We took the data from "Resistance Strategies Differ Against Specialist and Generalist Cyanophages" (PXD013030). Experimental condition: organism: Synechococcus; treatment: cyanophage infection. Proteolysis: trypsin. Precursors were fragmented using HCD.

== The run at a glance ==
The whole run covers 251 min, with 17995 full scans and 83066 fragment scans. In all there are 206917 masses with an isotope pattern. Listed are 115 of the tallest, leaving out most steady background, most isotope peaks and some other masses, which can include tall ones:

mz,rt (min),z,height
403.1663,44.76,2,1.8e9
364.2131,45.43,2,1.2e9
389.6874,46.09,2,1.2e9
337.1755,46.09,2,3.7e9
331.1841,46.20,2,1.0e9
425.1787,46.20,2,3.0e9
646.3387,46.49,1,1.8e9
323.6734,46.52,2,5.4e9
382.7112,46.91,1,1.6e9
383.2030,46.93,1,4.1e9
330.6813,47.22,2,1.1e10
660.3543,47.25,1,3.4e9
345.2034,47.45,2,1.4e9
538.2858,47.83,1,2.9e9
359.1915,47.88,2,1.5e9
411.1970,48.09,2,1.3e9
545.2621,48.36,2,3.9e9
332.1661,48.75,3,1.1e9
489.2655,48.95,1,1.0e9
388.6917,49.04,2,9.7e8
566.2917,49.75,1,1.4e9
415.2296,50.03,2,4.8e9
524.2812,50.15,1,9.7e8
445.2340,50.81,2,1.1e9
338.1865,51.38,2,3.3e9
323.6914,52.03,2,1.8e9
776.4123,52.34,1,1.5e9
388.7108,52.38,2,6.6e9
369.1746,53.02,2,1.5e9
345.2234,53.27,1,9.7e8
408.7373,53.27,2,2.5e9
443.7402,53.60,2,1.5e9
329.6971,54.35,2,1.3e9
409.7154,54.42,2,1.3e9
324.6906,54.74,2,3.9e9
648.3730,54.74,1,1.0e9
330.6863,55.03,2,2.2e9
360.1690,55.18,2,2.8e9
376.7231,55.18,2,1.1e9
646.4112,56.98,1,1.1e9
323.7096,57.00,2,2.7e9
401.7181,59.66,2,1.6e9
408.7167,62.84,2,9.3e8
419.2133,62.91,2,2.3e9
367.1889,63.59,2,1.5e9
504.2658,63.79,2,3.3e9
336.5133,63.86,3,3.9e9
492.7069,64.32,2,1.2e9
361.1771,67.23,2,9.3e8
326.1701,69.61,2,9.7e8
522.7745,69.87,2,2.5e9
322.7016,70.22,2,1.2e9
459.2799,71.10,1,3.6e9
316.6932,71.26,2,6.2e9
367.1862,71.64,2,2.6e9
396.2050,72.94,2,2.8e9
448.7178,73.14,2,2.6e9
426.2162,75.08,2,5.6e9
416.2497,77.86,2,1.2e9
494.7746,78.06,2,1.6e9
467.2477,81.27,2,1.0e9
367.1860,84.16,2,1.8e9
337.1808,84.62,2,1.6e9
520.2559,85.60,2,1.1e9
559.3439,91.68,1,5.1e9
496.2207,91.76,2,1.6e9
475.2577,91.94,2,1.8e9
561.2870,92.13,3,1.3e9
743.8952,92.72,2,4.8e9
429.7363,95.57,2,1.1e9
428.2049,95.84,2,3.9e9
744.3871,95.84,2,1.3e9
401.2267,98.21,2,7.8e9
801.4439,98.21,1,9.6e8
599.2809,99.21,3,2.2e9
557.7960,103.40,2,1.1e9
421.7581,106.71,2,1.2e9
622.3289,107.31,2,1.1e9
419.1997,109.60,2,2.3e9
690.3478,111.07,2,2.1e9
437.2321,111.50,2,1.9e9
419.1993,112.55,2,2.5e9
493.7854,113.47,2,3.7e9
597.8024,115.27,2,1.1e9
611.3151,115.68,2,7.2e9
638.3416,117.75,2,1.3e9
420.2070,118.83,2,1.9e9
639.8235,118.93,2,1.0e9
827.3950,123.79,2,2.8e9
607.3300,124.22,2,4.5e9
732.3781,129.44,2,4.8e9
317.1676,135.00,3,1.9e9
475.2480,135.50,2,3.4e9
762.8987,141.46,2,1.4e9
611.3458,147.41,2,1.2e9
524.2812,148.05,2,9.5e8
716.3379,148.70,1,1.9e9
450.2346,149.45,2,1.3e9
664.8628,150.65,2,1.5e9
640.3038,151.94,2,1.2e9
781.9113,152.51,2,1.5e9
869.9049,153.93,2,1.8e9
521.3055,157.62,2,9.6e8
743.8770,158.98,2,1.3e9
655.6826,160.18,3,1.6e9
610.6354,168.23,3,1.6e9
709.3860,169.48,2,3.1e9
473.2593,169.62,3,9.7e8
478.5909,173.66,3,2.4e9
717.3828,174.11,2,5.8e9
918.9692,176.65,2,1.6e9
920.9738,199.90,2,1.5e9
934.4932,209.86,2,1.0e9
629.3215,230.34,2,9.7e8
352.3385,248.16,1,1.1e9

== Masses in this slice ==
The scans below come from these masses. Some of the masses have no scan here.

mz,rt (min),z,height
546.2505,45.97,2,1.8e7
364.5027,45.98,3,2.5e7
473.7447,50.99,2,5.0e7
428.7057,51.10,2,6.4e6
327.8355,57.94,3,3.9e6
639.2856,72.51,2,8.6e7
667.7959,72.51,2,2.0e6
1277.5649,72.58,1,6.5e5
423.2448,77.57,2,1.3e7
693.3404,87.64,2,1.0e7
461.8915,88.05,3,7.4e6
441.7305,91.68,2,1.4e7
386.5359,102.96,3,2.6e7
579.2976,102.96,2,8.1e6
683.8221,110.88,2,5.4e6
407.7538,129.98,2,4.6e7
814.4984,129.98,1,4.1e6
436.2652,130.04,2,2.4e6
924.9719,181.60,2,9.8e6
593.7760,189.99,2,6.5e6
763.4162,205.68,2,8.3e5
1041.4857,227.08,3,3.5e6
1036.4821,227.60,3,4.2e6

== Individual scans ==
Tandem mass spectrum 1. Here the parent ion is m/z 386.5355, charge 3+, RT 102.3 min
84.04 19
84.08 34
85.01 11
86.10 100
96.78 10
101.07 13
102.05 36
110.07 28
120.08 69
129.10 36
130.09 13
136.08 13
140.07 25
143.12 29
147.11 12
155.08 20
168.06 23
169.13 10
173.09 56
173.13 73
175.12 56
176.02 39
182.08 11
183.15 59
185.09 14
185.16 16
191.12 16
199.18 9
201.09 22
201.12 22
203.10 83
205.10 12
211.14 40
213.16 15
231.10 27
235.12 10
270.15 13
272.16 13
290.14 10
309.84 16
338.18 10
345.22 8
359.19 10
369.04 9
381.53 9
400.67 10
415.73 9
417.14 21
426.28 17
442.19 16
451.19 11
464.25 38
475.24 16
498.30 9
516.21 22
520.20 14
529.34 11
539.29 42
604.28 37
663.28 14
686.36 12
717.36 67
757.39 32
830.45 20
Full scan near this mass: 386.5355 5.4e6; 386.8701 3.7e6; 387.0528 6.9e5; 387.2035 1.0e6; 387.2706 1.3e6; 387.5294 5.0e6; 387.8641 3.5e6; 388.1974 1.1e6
Ions assigned:
mz,ion
175.12,y1 +R
338.18,y2 +Y
475.24,y3 +H
604.28,y4 +E
717.36,y5 +I
359.19,y5 2+
830.45,y6 +L
415.73,y6 2+
464.25,y7 2+ +P
309.84,y7 3+
231.10,b2 +TE
203.10,a2
84.04,E-H2O immonium
86.10,L/I immonium
102.05,E immonium
110.07,H immonium
136.08,Y immonium
Top candidate: TEPLIEHYR
Probability: 99%
Next best: none

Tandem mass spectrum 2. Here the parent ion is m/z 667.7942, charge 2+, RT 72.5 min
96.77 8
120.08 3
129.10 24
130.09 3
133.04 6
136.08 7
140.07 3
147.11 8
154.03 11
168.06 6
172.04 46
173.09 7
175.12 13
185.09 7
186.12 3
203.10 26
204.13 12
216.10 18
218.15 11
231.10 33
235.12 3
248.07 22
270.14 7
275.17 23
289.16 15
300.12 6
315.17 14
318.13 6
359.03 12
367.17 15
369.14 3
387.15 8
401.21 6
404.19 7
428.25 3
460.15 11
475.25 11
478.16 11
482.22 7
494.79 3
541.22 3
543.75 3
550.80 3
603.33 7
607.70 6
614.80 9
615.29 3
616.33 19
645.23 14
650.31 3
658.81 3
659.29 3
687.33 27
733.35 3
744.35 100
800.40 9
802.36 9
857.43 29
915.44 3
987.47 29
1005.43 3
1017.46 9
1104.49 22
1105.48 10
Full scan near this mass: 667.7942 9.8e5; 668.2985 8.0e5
Ions assigned:
mz,ion
147.11,y1 +K
218.15,y2 +A
475.25,y4 +AE[+57.0215]
687.33,y6 +PD
744.35,y7 +G
857.43,y8 +I
1017.46,y9 +C[+57.0215]
1104.49,y10 +S
231.10,b2 +TE
318.13,b3 +S
478.16,b4 +C[+57.0215]
129.10,y1-H2O
130.09,y1-NH3
543.75,y10-H2O 2+
300.12,b3-H2O
460.15,b4-H2O
203.10,a2
248.07,SC[+57.0215] internal
541.22,PDAE[+57.0215]A internal
133.04,C(cam) immonium
Top candidate: TESC[+57.0215]IGPDAE[+57.0215]AK
Probability: 65%
Next best: none of these (35%)

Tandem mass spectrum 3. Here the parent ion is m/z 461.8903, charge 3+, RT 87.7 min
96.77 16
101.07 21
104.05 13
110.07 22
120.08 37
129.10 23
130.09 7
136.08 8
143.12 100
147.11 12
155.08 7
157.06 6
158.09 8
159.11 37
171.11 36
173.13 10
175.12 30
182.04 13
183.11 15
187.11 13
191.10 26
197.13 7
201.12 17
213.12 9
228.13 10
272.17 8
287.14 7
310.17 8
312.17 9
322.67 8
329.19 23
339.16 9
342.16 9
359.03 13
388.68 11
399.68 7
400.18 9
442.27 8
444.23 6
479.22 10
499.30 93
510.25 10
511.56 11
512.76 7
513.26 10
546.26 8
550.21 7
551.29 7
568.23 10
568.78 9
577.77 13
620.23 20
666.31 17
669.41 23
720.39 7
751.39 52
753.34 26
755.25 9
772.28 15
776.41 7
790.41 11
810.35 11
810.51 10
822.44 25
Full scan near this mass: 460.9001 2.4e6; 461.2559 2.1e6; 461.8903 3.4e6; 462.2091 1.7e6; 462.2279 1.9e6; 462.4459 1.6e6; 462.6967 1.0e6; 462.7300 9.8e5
Ions assigned:
mz,ion
175.12,y1 +R
272.17,y2 +P
329.19,y3 +G
442.27,y4 +I
499.30,y5 +G
669.41,y7 +GI
568.23,b5
772.28,b7 +M[+15.9949]G
158.09,y1-NH3
312.17,y3-NH3
550.21,b5-H2O
755.25,b7-NH3
101.07,a1
228.13,GIG internal
104.05,M immonium
110.07,H immonium
Top candidate: QHC[+57.0215]AAM[+15.9949]GIGIGPR
Probability: 99%
Next best: none

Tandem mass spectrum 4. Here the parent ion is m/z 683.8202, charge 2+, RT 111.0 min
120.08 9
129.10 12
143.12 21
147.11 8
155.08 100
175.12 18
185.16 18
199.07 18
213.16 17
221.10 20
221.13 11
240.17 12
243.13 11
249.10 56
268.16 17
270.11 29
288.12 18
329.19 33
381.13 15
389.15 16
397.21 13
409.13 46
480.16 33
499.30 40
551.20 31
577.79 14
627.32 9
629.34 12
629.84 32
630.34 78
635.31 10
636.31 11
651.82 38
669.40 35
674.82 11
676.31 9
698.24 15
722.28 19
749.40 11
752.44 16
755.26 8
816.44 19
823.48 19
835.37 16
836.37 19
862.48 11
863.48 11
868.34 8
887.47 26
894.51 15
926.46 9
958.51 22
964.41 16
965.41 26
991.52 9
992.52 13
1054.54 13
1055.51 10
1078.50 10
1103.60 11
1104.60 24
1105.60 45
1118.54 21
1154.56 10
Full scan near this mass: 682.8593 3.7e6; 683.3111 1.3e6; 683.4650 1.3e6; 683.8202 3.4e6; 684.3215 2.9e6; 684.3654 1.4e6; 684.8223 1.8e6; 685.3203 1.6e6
Compared with scan 3, this peptide measures about 17.02 Da lighter. The peaks in common include that scan's y1, y3, y5 and y7. Moved by the same mass: that scan's b5 to 551.20, b7 to 755.26.
Ions assigned:
mz,ion
175.12,y1 +R
329.19,y3 +GP
499.30,y5 +GI
669.40,y7 +GI
816.44,y8 +M[+15.9949]
887.47,y9 +A
958.51,y10 +A
1118.54,y11 +C[+57.0215]
249.10,b2 +[-17.0265]-QH
409.13,b3 +C[+57.0215]
480.16,b4 +A
551.20,b5 +A
698.24,b6 +M[+15.9949]
755.26,b7 +G
868.34,b8 +I
752.44,y8-CH4SO
823.48,y9-CH4SO
894.51,y10-CH4SO
1054.54,y11-CH4SO
221.10,a2
381.13,a3
651.82,precursor-CH4SO 2+
674.82,precursor-H2O 2+
268.16,IGP internal
Top candidate: [-17.0265]-QHC[+57.0215]AAM[+15.9949]GIGIGPR
Probability: 99%
Next best: none

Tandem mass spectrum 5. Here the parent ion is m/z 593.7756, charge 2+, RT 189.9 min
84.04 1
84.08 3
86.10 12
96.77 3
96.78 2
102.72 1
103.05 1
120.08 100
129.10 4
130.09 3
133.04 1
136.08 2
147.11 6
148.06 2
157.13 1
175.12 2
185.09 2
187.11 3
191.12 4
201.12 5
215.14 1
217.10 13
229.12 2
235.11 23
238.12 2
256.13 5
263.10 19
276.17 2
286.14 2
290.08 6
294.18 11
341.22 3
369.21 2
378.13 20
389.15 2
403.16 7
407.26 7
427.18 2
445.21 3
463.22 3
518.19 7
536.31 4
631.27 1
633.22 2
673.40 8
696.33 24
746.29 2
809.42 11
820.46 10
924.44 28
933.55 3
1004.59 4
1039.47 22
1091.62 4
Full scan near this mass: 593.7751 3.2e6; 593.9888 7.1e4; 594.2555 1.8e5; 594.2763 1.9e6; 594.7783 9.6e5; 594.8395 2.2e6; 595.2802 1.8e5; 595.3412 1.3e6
Ions assigned:
mz,ion
147.11,y1 +K
294.18,y2 +F
407.26,y3 +I
536.31,y4 +E
696.33,y5 +C[+57.0215]
809.42,y6 +I
924.44,y7 +D
1039.47,y8 +D
263.10,b2 +FD
378.13,b3 +D
129.10,y1-H2O
130.09,y1-NH3
276.17,y2-H2O
235.11,a2
201.12,DI-CO internal
229.12,DI internal
290.08,C[+57.0215]E internal
389.15,DIC[+57.0215] internal
403.16,IC[+57.0215]E internal
518.19,DIC[+57.0215]E internal
84.04,E-H2O immonium
84.08,K-NH3 immonium
86.10,L/I immonium
120.08,F immonium
133.04,C(cam) immonium
Top candidate: FDDIC[+57.0215]EIFK
Probability: 99%
Next best: none

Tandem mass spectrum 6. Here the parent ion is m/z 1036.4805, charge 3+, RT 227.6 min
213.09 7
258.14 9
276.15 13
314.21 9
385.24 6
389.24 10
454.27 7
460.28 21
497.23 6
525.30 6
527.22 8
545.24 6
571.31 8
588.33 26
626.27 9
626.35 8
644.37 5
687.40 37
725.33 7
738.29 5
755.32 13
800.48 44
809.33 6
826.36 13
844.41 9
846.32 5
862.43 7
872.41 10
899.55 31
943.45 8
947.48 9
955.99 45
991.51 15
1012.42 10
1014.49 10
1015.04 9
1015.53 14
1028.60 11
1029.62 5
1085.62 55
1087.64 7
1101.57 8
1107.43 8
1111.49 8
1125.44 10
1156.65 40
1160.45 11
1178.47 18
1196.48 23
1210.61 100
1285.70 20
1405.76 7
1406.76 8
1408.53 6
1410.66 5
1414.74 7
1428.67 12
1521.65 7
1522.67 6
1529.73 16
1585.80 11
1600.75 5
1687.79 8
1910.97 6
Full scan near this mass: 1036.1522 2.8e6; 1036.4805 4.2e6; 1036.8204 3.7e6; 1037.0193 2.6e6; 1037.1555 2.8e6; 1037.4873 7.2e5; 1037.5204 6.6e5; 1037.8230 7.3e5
Ions assigned:
mz,ion
276.15,y2 +EK
389.24,y3 +I
460.28,y4 +A
588.33,y5 +Q
687.40,y6 +V
800.48,y7 +L
899.55,y8 +V
1028.60,y9 +E
1085.62,y10 +G
1156.65,y11 +A
1285.70,y12 +E
1414.74,y13 +E
1585.80,y15 +GN
1910.97,y18 +PDL
955.99,y18 2+
991.51,y19 2+ +A
1125.44,b12
1196.48,b13 +A
1521.65,b16 +PDL
258.14,y2-H2O
571.31,y5-NH3
947.48,y18-NH3 2+
545.24,b6-H2O
846.32,b9-H2O
1107.43,b12-H2O
1178.47,b13-H2O
213.09,PD internal
497.23,PDLGN internal
626.27,PDLGNE internal
Top candidate: GMSTSVGDEGGFAPDLGNEEAGEVLVQAIEK via the M+1 peak
Probability: 90%
Next best: none

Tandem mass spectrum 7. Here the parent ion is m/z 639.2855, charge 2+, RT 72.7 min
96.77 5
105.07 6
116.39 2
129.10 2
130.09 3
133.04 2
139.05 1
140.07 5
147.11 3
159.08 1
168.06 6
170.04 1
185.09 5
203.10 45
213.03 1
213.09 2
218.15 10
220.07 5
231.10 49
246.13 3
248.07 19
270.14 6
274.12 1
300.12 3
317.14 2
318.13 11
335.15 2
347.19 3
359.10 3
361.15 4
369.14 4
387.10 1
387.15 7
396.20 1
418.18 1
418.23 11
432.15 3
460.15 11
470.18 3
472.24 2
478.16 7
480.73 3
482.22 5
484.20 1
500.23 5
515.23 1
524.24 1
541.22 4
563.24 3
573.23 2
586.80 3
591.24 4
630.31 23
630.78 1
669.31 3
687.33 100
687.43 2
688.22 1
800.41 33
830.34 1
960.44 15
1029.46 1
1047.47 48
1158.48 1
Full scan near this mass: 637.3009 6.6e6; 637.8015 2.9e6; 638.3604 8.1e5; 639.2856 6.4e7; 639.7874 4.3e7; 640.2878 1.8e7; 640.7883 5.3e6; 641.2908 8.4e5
Ions assigned:
mz,ion
147.11,y1 +K
218.15,y2 +A
347.19,y3 +E
418.23,y4 +A
630.31,y6 +PD
687.33,y7 +G
800.41,y8 +I
960.44,y9 +C[+57.0215]
480.73,y9 2+
1047.47,y10 +S
524.24,y10 2+
231.10,b2 +TE
318.13,b3 +S
478.16,b4 +C[+57.0215]
591.24,b5 +I
129.10,y1-H2O
130.09,y1-NH3
669.31,y7-H2O
1029.46,y10-H2O
515.23,y10-H2O 2+
213.09,b2-H2O
300.12,b3-H2O
460.15,b4-H2O
573.23,b5-H2O
203.10,a2
563.24,a5
220.07,SC[+57.0215]-CO internal
246.13,C[+57.0215]I-CO internal
248.07,SC[+57.0215] internal
274.12,C[+57.0215]I internal
361.15,SC[+57.0215]I internal
387.15,DAEA internal
418.18,SC[+57.0215]IG internal
484.20,PDAEA internal
133.04,C(cam) immonium
Top candidate: TESC[+57.0215]IGPDAEAK
Probability: 99%
Next best: none

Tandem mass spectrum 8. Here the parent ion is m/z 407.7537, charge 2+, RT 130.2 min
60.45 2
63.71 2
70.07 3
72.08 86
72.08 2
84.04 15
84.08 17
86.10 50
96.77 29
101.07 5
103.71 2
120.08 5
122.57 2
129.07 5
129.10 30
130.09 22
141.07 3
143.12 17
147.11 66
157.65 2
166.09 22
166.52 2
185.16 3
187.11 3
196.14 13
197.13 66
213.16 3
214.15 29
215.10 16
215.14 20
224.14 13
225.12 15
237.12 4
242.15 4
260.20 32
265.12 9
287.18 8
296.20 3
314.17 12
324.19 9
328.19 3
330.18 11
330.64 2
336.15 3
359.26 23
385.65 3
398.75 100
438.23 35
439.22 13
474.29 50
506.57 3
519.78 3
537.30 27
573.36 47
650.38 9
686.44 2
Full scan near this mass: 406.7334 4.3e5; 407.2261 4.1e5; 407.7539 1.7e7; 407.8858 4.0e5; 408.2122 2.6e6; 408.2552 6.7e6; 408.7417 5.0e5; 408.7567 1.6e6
Ions assigned:
mz,ion
147.11,y1 +K
260.20,y2 +L
359.26,y3 +V
474.29,y4 +D
573.36,y5 +V
287.18,y5 2+
686.44,y6 +L
242.15,b2 +QL
129.10,y1-H2O
130.09,y1-NH3
224.14,b2-H2O
225.12,b2-NH3
324.19,b3-NH3
438.23,b4-H2O
439.22,b4-NH3
537.30,b5-H2O
650.38,b6-H2O
101.07,a1
214.15,a2
398.75,precursor-H2O 2+
185.16,LV-CO internal
187.11,VD-CO internal
213.16,LV internal
215.10,VD internal
314.17,VDV internal
328.19,LVD internal
72.08,V immonium
84.04,Q-NH3 immonium
84.08,K-NH3 immonium
86.10,L/I immonium
Top candidate: QLVDVLK
Probability: 99%
Next best: none

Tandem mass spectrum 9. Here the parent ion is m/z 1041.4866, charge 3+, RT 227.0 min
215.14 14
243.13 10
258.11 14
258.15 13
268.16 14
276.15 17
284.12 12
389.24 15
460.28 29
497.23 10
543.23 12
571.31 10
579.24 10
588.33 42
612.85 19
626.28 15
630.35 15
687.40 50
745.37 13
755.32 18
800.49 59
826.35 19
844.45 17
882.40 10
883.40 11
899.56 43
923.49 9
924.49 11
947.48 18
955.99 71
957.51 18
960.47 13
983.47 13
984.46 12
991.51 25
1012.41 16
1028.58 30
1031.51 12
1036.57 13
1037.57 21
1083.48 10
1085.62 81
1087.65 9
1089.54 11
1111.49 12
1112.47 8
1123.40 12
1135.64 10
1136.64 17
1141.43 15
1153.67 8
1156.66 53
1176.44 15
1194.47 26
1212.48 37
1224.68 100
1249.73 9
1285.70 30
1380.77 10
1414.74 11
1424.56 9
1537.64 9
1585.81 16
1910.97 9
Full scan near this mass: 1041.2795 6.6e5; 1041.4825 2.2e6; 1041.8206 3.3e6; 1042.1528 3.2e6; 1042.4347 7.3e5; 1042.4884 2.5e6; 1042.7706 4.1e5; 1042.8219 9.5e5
Ions assigned:
mz,ion
276.15,y2 +EK
389.24,y3 +I
460.28,y4 +A
588.33,y5 +Q
687.40,y6 +V
800.49,y7 +L
899.56,y8 +V
1085.62,y10 +GE
1156.66,y11 +A
1285.70,y12 +E
1414.74,y13 +E
1585.81,y15 +GN
1910.97,y18 +PDL
955.99,y18 2+
991.51,y19 2+ +A
579.24,b6
1141.43,b12
1212.48,b13 +A
1424.56,b15 +PD
1537.64,b16 +L
258.15,y2-H2O
571.31,y5-NH3
947.48,y18-NH3 2+
1194.47,b13-H2O
215.14,IE-CO internal
243.13,IE internal
284.12,APD internal
497.23,PDLGN internal
626.28,PDLGNE internal
Top candidate: GM[+15.9949]STSVGDEGGFAPDLGNEEAGEVLVQAIEK
Probability: 99%
Next best: none

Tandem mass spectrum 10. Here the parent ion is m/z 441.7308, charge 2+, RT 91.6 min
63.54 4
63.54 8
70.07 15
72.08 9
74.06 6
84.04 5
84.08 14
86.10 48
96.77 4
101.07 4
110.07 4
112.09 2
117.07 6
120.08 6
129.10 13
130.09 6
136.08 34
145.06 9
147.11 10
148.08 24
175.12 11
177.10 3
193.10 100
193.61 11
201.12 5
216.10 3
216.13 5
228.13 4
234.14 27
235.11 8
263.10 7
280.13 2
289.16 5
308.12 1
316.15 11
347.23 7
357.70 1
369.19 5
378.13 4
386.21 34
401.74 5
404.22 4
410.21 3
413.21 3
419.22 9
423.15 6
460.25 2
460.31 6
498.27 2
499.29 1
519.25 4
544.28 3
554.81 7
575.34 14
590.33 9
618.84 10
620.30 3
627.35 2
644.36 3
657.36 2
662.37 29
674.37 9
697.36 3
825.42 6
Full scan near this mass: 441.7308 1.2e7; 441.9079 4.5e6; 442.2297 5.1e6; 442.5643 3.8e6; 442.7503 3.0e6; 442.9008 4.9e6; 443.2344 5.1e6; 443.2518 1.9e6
Ions assigned:
mz,ion
147.11,y1 +K
234.14,y2 +S
347.23,y3 +I
460.31,y4 +L
575.34,y5 +D
662.37,y6 +S
308.12,b2 +[+57.0215]-YS
423.15,b3 +D
129.10,y1-H2O
130.09,y1-NH3
216.13,y2-H2O
644.36,y6-H2O
193.10,a1
280.13,a2
201.12,IS internal
316.15,SDL internal
84.08,K-NH3 immonium
86.10,L/I immonium
136.08,Y immonium
Top candidate: [+57.0215]-YSDLISK
Probability: 85%
Next best: none of these (15%)

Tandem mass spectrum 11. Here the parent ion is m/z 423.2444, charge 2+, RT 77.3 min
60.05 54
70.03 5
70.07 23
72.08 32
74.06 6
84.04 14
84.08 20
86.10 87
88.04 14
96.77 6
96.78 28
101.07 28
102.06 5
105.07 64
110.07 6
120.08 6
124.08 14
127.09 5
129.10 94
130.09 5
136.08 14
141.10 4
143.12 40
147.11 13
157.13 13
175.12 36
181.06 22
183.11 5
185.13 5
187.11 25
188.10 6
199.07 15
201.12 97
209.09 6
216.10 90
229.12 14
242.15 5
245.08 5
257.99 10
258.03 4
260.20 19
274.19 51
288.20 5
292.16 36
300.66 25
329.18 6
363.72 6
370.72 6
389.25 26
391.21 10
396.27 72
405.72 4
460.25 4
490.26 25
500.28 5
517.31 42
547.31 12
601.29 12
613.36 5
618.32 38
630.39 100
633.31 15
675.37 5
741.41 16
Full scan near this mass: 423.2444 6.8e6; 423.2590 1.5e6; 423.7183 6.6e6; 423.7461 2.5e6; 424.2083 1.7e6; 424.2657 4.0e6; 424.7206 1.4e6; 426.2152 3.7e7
Ions assigned:
mz,ion
175.12,y1 +R
288.20,y2 +L
389.25,y3 +T
517.31,y4 +Q
630.39,y5 +L
216.10,b2 +SQ
329.18,b3 +L
500.28,y4-NH3
613.36,y5-NH3
741.41,y6-NH3
370.72,y6-H2O 2+
199.07,b2-NH3
60.05,a1
188.10,a2
74.06,T immonium
84.04,Q-NH3 immonium
86.10,L/I immonium
101.07,Q immonium
Top candidate: SQLQTLR
Probability: 95%
Next best: none

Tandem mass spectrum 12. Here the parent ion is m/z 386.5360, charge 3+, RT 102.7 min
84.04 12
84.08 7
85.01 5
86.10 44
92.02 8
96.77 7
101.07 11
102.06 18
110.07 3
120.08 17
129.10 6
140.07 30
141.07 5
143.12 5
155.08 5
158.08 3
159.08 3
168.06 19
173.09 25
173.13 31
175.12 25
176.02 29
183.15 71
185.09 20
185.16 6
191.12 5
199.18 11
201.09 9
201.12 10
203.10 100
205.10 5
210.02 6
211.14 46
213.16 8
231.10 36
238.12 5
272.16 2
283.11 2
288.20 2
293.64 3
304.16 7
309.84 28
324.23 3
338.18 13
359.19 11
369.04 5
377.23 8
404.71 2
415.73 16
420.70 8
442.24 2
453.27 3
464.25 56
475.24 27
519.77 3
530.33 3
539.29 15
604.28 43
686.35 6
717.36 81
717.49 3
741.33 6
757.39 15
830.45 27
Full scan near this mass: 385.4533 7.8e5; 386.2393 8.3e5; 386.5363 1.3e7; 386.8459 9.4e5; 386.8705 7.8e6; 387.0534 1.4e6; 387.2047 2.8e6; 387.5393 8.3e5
The same precursor as scan 1 and at about the same time. Shared peaks include that scan's y3, y4, y5, y5 2+, y6, y6 2+, y7 2+ and y7 3+.
Ions assigned:
mz,ion
175.12,y1 +R
338.18,y2 +Y
475.24,y3 +H
238.12,y3 2+
604.28,y4 +E
717.36,y5 +I
359.19,y5 2+
830.45,y6 +L
415.73,y6 2+
464.25,y7 2+ +P
309.84,y7 3+
231.10,b2 +TE
293.64,y4-H2O 2+
519.77,y8-H2O 2+
203.10,a2
183.15,PL-CO internal
211.14,PL internal
324.23,PLI internal
453.27,EPLI internal
84.04,E-H2O immonium
86.10,L/I immonium
102.06,E immonium
110.07,H immonium
Top candidate: TEPLIEHYR
Probability: 99%
Next best: none

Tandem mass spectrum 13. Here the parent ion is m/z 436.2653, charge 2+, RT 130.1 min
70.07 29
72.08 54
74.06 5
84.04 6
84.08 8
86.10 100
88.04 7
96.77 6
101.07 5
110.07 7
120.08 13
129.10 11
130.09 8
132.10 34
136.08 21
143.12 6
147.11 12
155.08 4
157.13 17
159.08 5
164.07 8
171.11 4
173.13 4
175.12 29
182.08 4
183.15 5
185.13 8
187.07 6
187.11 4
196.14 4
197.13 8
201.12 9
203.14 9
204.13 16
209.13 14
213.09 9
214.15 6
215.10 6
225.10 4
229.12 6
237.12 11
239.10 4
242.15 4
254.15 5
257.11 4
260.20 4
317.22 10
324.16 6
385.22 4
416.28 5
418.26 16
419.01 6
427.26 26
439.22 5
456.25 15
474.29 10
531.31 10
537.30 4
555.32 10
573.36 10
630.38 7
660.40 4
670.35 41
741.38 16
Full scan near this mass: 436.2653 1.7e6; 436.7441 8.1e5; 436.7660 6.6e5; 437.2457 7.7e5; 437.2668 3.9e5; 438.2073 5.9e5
Ions assigned: no ion series assigned
Top candidate: not identified

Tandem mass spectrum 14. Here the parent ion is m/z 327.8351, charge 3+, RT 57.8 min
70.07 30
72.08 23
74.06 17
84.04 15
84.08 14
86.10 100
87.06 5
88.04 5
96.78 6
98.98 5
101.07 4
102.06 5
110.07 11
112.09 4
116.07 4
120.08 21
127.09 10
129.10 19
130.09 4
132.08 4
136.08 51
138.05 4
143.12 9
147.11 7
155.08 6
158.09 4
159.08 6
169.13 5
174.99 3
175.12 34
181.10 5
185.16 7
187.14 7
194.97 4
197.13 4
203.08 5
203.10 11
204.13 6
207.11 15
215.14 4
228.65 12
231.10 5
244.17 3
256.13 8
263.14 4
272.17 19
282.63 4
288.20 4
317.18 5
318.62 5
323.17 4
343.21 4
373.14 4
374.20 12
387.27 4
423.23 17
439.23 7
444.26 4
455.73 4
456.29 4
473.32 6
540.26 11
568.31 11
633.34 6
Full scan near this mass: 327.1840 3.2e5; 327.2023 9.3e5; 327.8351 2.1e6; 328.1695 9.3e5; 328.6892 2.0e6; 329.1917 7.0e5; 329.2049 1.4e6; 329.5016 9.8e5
Ions assigned:
mz,ion
175.12,y1 +R
473.32,y3 +LK[+57.0215]
633.34,y4 +C[+57.0215]
317.18,y4 2+
374.20,y5 2+ +N
455.73,y6 2+ +Y
158.09,y1-NH3
343.21,y2-NH3
456.29,y3-NH3
228.65,y3-NH3 2+
207.11,a2
86.10,L/I immonium
87.06,N immonium
112.09,R-NH3 immonium
136.08,Y immonium
Top candidate: AYNC[+57.0215]LK[+57.0215]R
Probability: 75%
Next best: none of these (25%)

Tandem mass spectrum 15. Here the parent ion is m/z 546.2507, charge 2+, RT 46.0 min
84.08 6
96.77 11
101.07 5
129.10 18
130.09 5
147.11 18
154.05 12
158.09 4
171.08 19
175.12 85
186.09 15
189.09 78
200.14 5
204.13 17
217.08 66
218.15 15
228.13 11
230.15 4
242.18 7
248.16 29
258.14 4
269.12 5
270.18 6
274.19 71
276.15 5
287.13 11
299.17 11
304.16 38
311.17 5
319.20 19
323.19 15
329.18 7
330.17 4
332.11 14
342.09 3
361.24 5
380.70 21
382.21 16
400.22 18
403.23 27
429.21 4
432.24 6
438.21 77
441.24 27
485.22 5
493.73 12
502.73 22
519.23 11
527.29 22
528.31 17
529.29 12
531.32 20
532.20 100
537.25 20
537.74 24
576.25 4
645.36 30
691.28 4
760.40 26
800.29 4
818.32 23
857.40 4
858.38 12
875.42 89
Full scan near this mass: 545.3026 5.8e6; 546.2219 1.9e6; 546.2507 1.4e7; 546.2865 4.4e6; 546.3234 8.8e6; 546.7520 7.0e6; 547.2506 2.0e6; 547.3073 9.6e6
Ions assigned:
mz,ion
175.12,y1 +R
274.19,y2 +V
403.23,y3 +E
531.32,y4 +K
645.36,y5 +N
323.19,y5 2+
760.40,y6 +D
380.70,y6 2+
875.42,y7 +D
438.21,y7 2+
502.73,y8 2+ +E
217.08,b2 +SE
332.11,b3 +D
818.32,b7
158.09,y1-NH3
429.21,y7-H2O 2+
493.73,y8-H2O 2+
189.09,a2
537.25,precursor-H2O 2+
230.15,KE-CO internal
258.14,KE internal
84.08,K-NH3 immonium
Top candidate: SEDDNKEVR
Probability: 99%
Next best: none

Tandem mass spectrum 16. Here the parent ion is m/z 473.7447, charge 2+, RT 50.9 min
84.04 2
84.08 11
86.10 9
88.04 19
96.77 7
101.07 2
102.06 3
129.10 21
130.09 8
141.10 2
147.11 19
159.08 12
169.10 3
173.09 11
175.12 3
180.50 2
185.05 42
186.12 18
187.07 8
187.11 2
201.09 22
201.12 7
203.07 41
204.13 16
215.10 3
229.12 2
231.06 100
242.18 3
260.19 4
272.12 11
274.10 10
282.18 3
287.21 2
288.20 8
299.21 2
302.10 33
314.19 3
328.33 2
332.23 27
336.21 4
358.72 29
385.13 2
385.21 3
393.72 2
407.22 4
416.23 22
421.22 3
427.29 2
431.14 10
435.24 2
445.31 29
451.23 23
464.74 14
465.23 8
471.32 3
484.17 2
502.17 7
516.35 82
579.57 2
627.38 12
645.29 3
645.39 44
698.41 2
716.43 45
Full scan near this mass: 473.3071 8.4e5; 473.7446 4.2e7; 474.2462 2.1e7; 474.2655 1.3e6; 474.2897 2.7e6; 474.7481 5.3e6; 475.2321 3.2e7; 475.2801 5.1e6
Ions assigned:
mz,ion
147.11,y1 +K
332.23,y2 +K[+57.0215]
445.31,y3 +L
516.35,y4 +A
645.39,y5 +E
716.43,y6 +A
358.72,y6 2+
416.23,y7 2+ +D
231.06,b2 +DD
302.10,b3 +A
431.14,b4 +E
502.17,b5 +A
129.10,y1-H2O
130.09,y1-NH3
627.38,y5-H2O
314.19,y5-H2O 2+
698.41,y6-H2O
407.22,y7-H2O 2+
484.17,b5-H2O
88.04,a1
203.07,a2
274.10,a3
464.74,precursor-H2O 2+
465.23,precursor-NH3 2+
159.08,DA-CO internal
173.09,AE-CO internal
187.07,DA internal
201.09,AE internal
272.12,AEA internal
299.21,LK[+57.0215] internal
385.21,AEAL internal
84.04,E-H2O immonium
84.08,K-NH3 immonium
86.10,L/I immonium
102.06,E immonium
Top candidate: DDAEALK[+57.0215]K
Probability: 65%
Next best: DDAEALKK[+57.0215] (5%); none of these (30%)
These differ only in where the modification sits.

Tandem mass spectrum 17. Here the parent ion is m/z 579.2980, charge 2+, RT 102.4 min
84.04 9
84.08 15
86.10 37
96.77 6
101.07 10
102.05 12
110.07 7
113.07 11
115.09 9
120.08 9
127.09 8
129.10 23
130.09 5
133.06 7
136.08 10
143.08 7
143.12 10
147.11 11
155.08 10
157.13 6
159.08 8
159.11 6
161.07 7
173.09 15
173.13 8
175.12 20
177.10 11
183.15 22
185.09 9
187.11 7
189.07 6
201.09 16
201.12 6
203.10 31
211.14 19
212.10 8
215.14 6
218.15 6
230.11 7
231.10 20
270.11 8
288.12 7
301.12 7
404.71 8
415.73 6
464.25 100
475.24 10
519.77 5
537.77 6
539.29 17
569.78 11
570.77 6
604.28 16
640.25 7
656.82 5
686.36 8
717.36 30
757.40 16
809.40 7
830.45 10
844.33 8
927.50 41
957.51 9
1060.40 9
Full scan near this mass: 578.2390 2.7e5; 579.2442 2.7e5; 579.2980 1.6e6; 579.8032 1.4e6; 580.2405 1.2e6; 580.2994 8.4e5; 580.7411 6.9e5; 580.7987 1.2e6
The same neutral mass as scan 1, at another charge and at about the same time. Shared peaks include scan 1's b2, y1, y3, y4, y5, y6, y6 2+ and y7 2+.
Ions assigned:
mz,ion
175.12,y1 +R
475.24,y3 +HY
604.28,y4 +E
717.36,y5 +I
830.45,y6 +L
415.73,y6 2+
927.50,y7 +P
464.25,y7 2+
231.10,b2 +TE
519.77,y8-H2O 2+
203.10,a2
183.15,PL-CO internal
211.14,PL internal
84.04,E-H2O immonium
86.10,L/I immonium
102.05,E immonium
110.07,H immonium
136.08,Y immonium
Top candidate: TEPLIEHYR
Probability: 99%
Next best: none

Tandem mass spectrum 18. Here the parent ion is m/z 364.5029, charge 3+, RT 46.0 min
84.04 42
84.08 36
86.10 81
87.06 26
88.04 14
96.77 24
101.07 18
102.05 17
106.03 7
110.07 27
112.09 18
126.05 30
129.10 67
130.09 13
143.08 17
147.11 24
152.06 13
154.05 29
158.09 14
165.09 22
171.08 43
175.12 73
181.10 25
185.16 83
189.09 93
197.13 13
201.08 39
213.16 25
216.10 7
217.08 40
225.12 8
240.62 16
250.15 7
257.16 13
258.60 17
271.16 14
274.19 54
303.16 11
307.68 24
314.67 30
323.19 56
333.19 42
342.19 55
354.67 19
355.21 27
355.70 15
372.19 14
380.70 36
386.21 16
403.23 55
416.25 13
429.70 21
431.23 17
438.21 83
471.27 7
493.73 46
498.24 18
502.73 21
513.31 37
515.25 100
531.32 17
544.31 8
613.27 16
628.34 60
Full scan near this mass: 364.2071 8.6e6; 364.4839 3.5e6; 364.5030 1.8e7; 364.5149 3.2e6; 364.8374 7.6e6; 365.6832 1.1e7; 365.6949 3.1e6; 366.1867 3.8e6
Same neutral mass as scan 15, at another charge and at about the same time. The peaks in common include that scan's y1, y2, y3, y4, y5 2+, y6 2+, y7 2+ and y8 2+.
Ions assigned:
mz,ion
175.12,y1 +R
274.19,y2 +V
403.23,y3 +E
531.32,y4 +K
323.19,y5 2+ +N
380.70,y6 2+ +D
438.21,y7 2+ +D
502.73,y8 2+ +E
217.08,b2 +SE
158.09,y1-NH3
257.16,y2-NH3
513.31,y4-H2O
628.34,y5-NH3
314.67,y5-NH3 2+
372.19,y6-NH3 2+
429.70,y7-NH3 2+
493.73,y8-H2O 2+
189.09,a2
84.04,E-H2O immonium
84.08,K-NH3 immonium
87.06,N immonium
88.04,D immonium
102.05,E immonium
112.09,R-NH3 immonium
Top candidate: SEDDNKEVR
Probability: 99%
Next best: none

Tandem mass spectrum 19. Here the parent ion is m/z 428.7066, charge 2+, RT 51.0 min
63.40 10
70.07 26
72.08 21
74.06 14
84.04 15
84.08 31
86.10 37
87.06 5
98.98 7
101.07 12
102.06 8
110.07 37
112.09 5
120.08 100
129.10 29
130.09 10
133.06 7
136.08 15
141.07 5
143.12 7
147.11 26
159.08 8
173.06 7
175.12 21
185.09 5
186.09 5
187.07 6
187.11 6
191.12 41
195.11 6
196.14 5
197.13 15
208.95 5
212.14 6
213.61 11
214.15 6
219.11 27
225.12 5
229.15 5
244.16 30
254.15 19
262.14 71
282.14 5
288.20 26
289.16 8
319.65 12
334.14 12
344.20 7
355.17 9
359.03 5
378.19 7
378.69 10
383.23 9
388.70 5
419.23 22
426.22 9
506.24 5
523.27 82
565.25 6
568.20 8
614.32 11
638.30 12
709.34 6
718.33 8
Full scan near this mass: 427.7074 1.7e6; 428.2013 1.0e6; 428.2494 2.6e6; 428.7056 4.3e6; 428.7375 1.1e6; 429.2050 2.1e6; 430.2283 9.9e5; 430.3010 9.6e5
Ions assigned:
mz,ion
175.12,y1 +R
289.16,y2 +N
426.22,y3 +H
523.27,y4 +P
262.14,y4 2+
638.30,y5 +D
319.65,y5 2+
709.34,y6 +A
355.17,y6 2+
219.11,b2 +FA
334.14,b3 +D
506.24,y4-NH3
191.12,a2
159.08,AD-CO internal
187.07,AD internal
70.07,P immonium
87.06,N immonium
110.07,H immonium
112.09,R-NH3 immonium
120.08,F immonium
Top candidate: FADPHNR
Probability: 99%
Next best: none

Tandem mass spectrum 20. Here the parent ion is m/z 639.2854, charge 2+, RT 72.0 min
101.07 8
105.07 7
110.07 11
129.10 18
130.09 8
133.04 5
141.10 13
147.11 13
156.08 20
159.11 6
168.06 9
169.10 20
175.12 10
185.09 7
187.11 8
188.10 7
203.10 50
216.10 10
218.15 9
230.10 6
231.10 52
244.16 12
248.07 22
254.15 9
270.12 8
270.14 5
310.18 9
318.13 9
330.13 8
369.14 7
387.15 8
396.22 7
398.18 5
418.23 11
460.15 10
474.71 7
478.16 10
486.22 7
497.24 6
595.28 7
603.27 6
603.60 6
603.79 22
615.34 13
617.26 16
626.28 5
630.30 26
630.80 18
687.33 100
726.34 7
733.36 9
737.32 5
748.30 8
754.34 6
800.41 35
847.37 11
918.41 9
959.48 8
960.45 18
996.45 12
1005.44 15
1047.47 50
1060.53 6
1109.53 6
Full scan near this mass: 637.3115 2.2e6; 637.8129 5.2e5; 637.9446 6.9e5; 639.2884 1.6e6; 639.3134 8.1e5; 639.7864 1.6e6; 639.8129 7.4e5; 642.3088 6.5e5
Same precursor as scan 7. Shared peaks include scan 7's y1, y2, y4, y6, y7, y8, y9 and y10.
Ions assigned:
mz,ion
147.11,y1 +K
218.15,y2 +A
418.23,y4 +AE
630.30,y6 +PD
687.33,y7 +G
800.41,y8 +I
960.45,y9 +C[+57.0215]
1047.47,y10 +S
231.10,b2 +TE
318.13,b3 +S
478.16,b4 +C[+57.0215]
129.10,y1-H2O
130.09,y1-NH3
460.15,b4-H2O
203.10,a2
248.07,SC[+57.0215] internal
387.15,DAEA internal
133.04,C(cam) immonium
Top candidate: TESC[+57.0215]IGPDAEAK
Probability: 99%
Next best: none

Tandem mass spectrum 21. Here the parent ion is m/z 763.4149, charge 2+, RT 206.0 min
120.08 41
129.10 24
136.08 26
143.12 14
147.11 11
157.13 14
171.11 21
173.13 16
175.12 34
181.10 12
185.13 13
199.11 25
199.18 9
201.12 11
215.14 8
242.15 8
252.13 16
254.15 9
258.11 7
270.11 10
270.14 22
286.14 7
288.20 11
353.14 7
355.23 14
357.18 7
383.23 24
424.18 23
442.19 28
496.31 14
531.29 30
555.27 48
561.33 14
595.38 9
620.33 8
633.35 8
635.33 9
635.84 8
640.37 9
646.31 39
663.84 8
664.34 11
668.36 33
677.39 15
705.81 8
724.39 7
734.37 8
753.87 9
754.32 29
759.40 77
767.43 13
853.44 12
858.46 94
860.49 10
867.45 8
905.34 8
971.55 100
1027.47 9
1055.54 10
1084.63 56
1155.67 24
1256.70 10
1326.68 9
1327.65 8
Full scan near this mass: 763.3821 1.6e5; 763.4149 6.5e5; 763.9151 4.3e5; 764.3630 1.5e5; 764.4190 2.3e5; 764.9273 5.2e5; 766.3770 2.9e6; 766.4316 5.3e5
Ions assigned:
mz,ion
175.12,y1 +R
288.20,y2 +L
531.29,y4 +NE
646.31,y5 +D
759.40,y6 +I
858.46,y7 +V
971.55,y8 +L
1084.63,y9 +L
1155.67,y10 +A
677.39,y12 2+ +PT
270.11,b3 +GDP
442.19,b5 +TA
555.27,b6 +L
668.36,b7 +L
767.43,b8 +V
353.14,b4-H2O
424.18,b5-H2O
157.13,AL-CO internal
171.11,PT-CO internal
181.10,PT-H2O internal
185.13,AL internal
199.11,PT internal
252.13,PTA-H2O internal
270.14,PTA internal
357.18,NEL internal
383.23,PTAL internal
496.31,PTALL internal
595.38,PTALLV internal
Top candidate: GDPTALLVIDNELR
Probability: 99%
Next best: none

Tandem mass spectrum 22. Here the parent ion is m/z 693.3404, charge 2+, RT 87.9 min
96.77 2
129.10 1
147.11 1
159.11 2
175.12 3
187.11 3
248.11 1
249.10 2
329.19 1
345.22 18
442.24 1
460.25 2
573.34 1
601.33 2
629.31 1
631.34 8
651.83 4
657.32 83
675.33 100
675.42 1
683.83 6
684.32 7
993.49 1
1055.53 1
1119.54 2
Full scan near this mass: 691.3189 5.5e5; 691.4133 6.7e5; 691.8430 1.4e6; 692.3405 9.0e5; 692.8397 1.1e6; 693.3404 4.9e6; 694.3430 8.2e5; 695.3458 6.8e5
Ions assigned: no ion series assigned
Top candidate: unassigned

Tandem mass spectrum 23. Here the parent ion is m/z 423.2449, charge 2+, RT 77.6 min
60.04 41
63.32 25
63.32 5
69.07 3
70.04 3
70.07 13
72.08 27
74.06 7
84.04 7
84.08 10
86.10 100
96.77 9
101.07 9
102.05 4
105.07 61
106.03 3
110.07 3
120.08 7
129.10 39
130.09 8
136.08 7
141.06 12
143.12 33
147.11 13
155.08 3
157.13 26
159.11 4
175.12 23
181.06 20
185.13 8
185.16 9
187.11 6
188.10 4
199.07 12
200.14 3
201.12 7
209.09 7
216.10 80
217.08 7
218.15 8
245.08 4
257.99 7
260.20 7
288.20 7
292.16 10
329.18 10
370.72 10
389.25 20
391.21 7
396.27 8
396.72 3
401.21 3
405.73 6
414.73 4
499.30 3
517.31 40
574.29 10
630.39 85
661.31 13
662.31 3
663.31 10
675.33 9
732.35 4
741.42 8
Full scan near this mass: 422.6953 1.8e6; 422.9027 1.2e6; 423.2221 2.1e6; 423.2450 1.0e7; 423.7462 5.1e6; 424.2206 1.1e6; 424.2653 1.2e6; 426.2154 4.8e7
The same precursor as scan 11 and at about the same time. Shared peaks include that scan's b2, b3, y1, y2, y3, y4 and y5.
Ions assigned:
mz,ion
175.12,y1 +R
288.20,y2 +L
389.25,y3 +T
517.31,y4 +Q
630.39,y5 +L
216.10,b2 +SQ
329.18,b3 +L
499.30,y4-H2O
741.42,y6-NH3
370.72,y6-H2O 2+
199.07,b2-NH3
60.04,a1
188.10,a2
414.73,precursor-NH3 2+
74.06,T immonium
84.04,Q-NH3 immonium
86.10,L/I immonium
101.07,Q immonium
Top candidate: SQLQTLR
Probability: 98%
Next best: none

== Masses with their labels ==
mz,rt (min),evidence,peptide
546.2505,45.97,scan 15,SEDDNKEVR
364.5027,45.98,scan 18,SEDDNKEVR
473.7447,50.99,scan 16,DDAEALK[+57.0215]K (uncertain)
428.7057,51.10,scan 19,FADPHNR
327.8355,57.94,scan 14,AYNC[+57.0215]LK[+57.0215]R (uncertain)
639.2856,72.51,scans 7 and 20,TESC[+57.0215]IGPDAEAK
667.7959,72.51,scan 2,TESC[+57.0215]IGPDAE[+57.0215]AK (uncertain)
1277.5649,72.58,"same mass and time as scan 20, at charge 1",TESC[+57.0215]IGPDAEAK
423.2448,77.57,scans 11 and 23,SQLQTLR
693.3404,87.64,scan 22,unknown
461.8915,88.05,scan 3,QHC[+57.0215]AAM[+15.9949]GIGIGPR
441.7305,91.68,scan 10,[+57.0215]-YSDLISK
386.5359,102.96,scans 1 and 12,TEPLIEHYR
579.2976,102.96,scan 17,TEPLIEHYR
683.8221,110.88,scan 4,[-17.0265]-QHC[+57.0215]AAM[+15.9949]GIGIGPR
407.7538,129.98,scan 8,QLVDVLK
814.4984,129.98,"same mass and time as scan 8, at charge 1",QLVDVLK
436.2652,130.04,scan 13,unknown
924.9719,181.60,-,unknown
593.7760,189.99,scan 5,FDDIC[+57.0215]EIFK
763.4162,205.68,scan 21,GDPTALLVIDNELR
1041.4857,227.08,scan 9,GM[+15.9949]STSVGDEGGFAPDLGNEEAGEVLVQAIEK
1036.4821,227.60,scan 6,GMSTSVGDEGGFAPDLGNEEAGEVLVQAIEK via the M+1 peak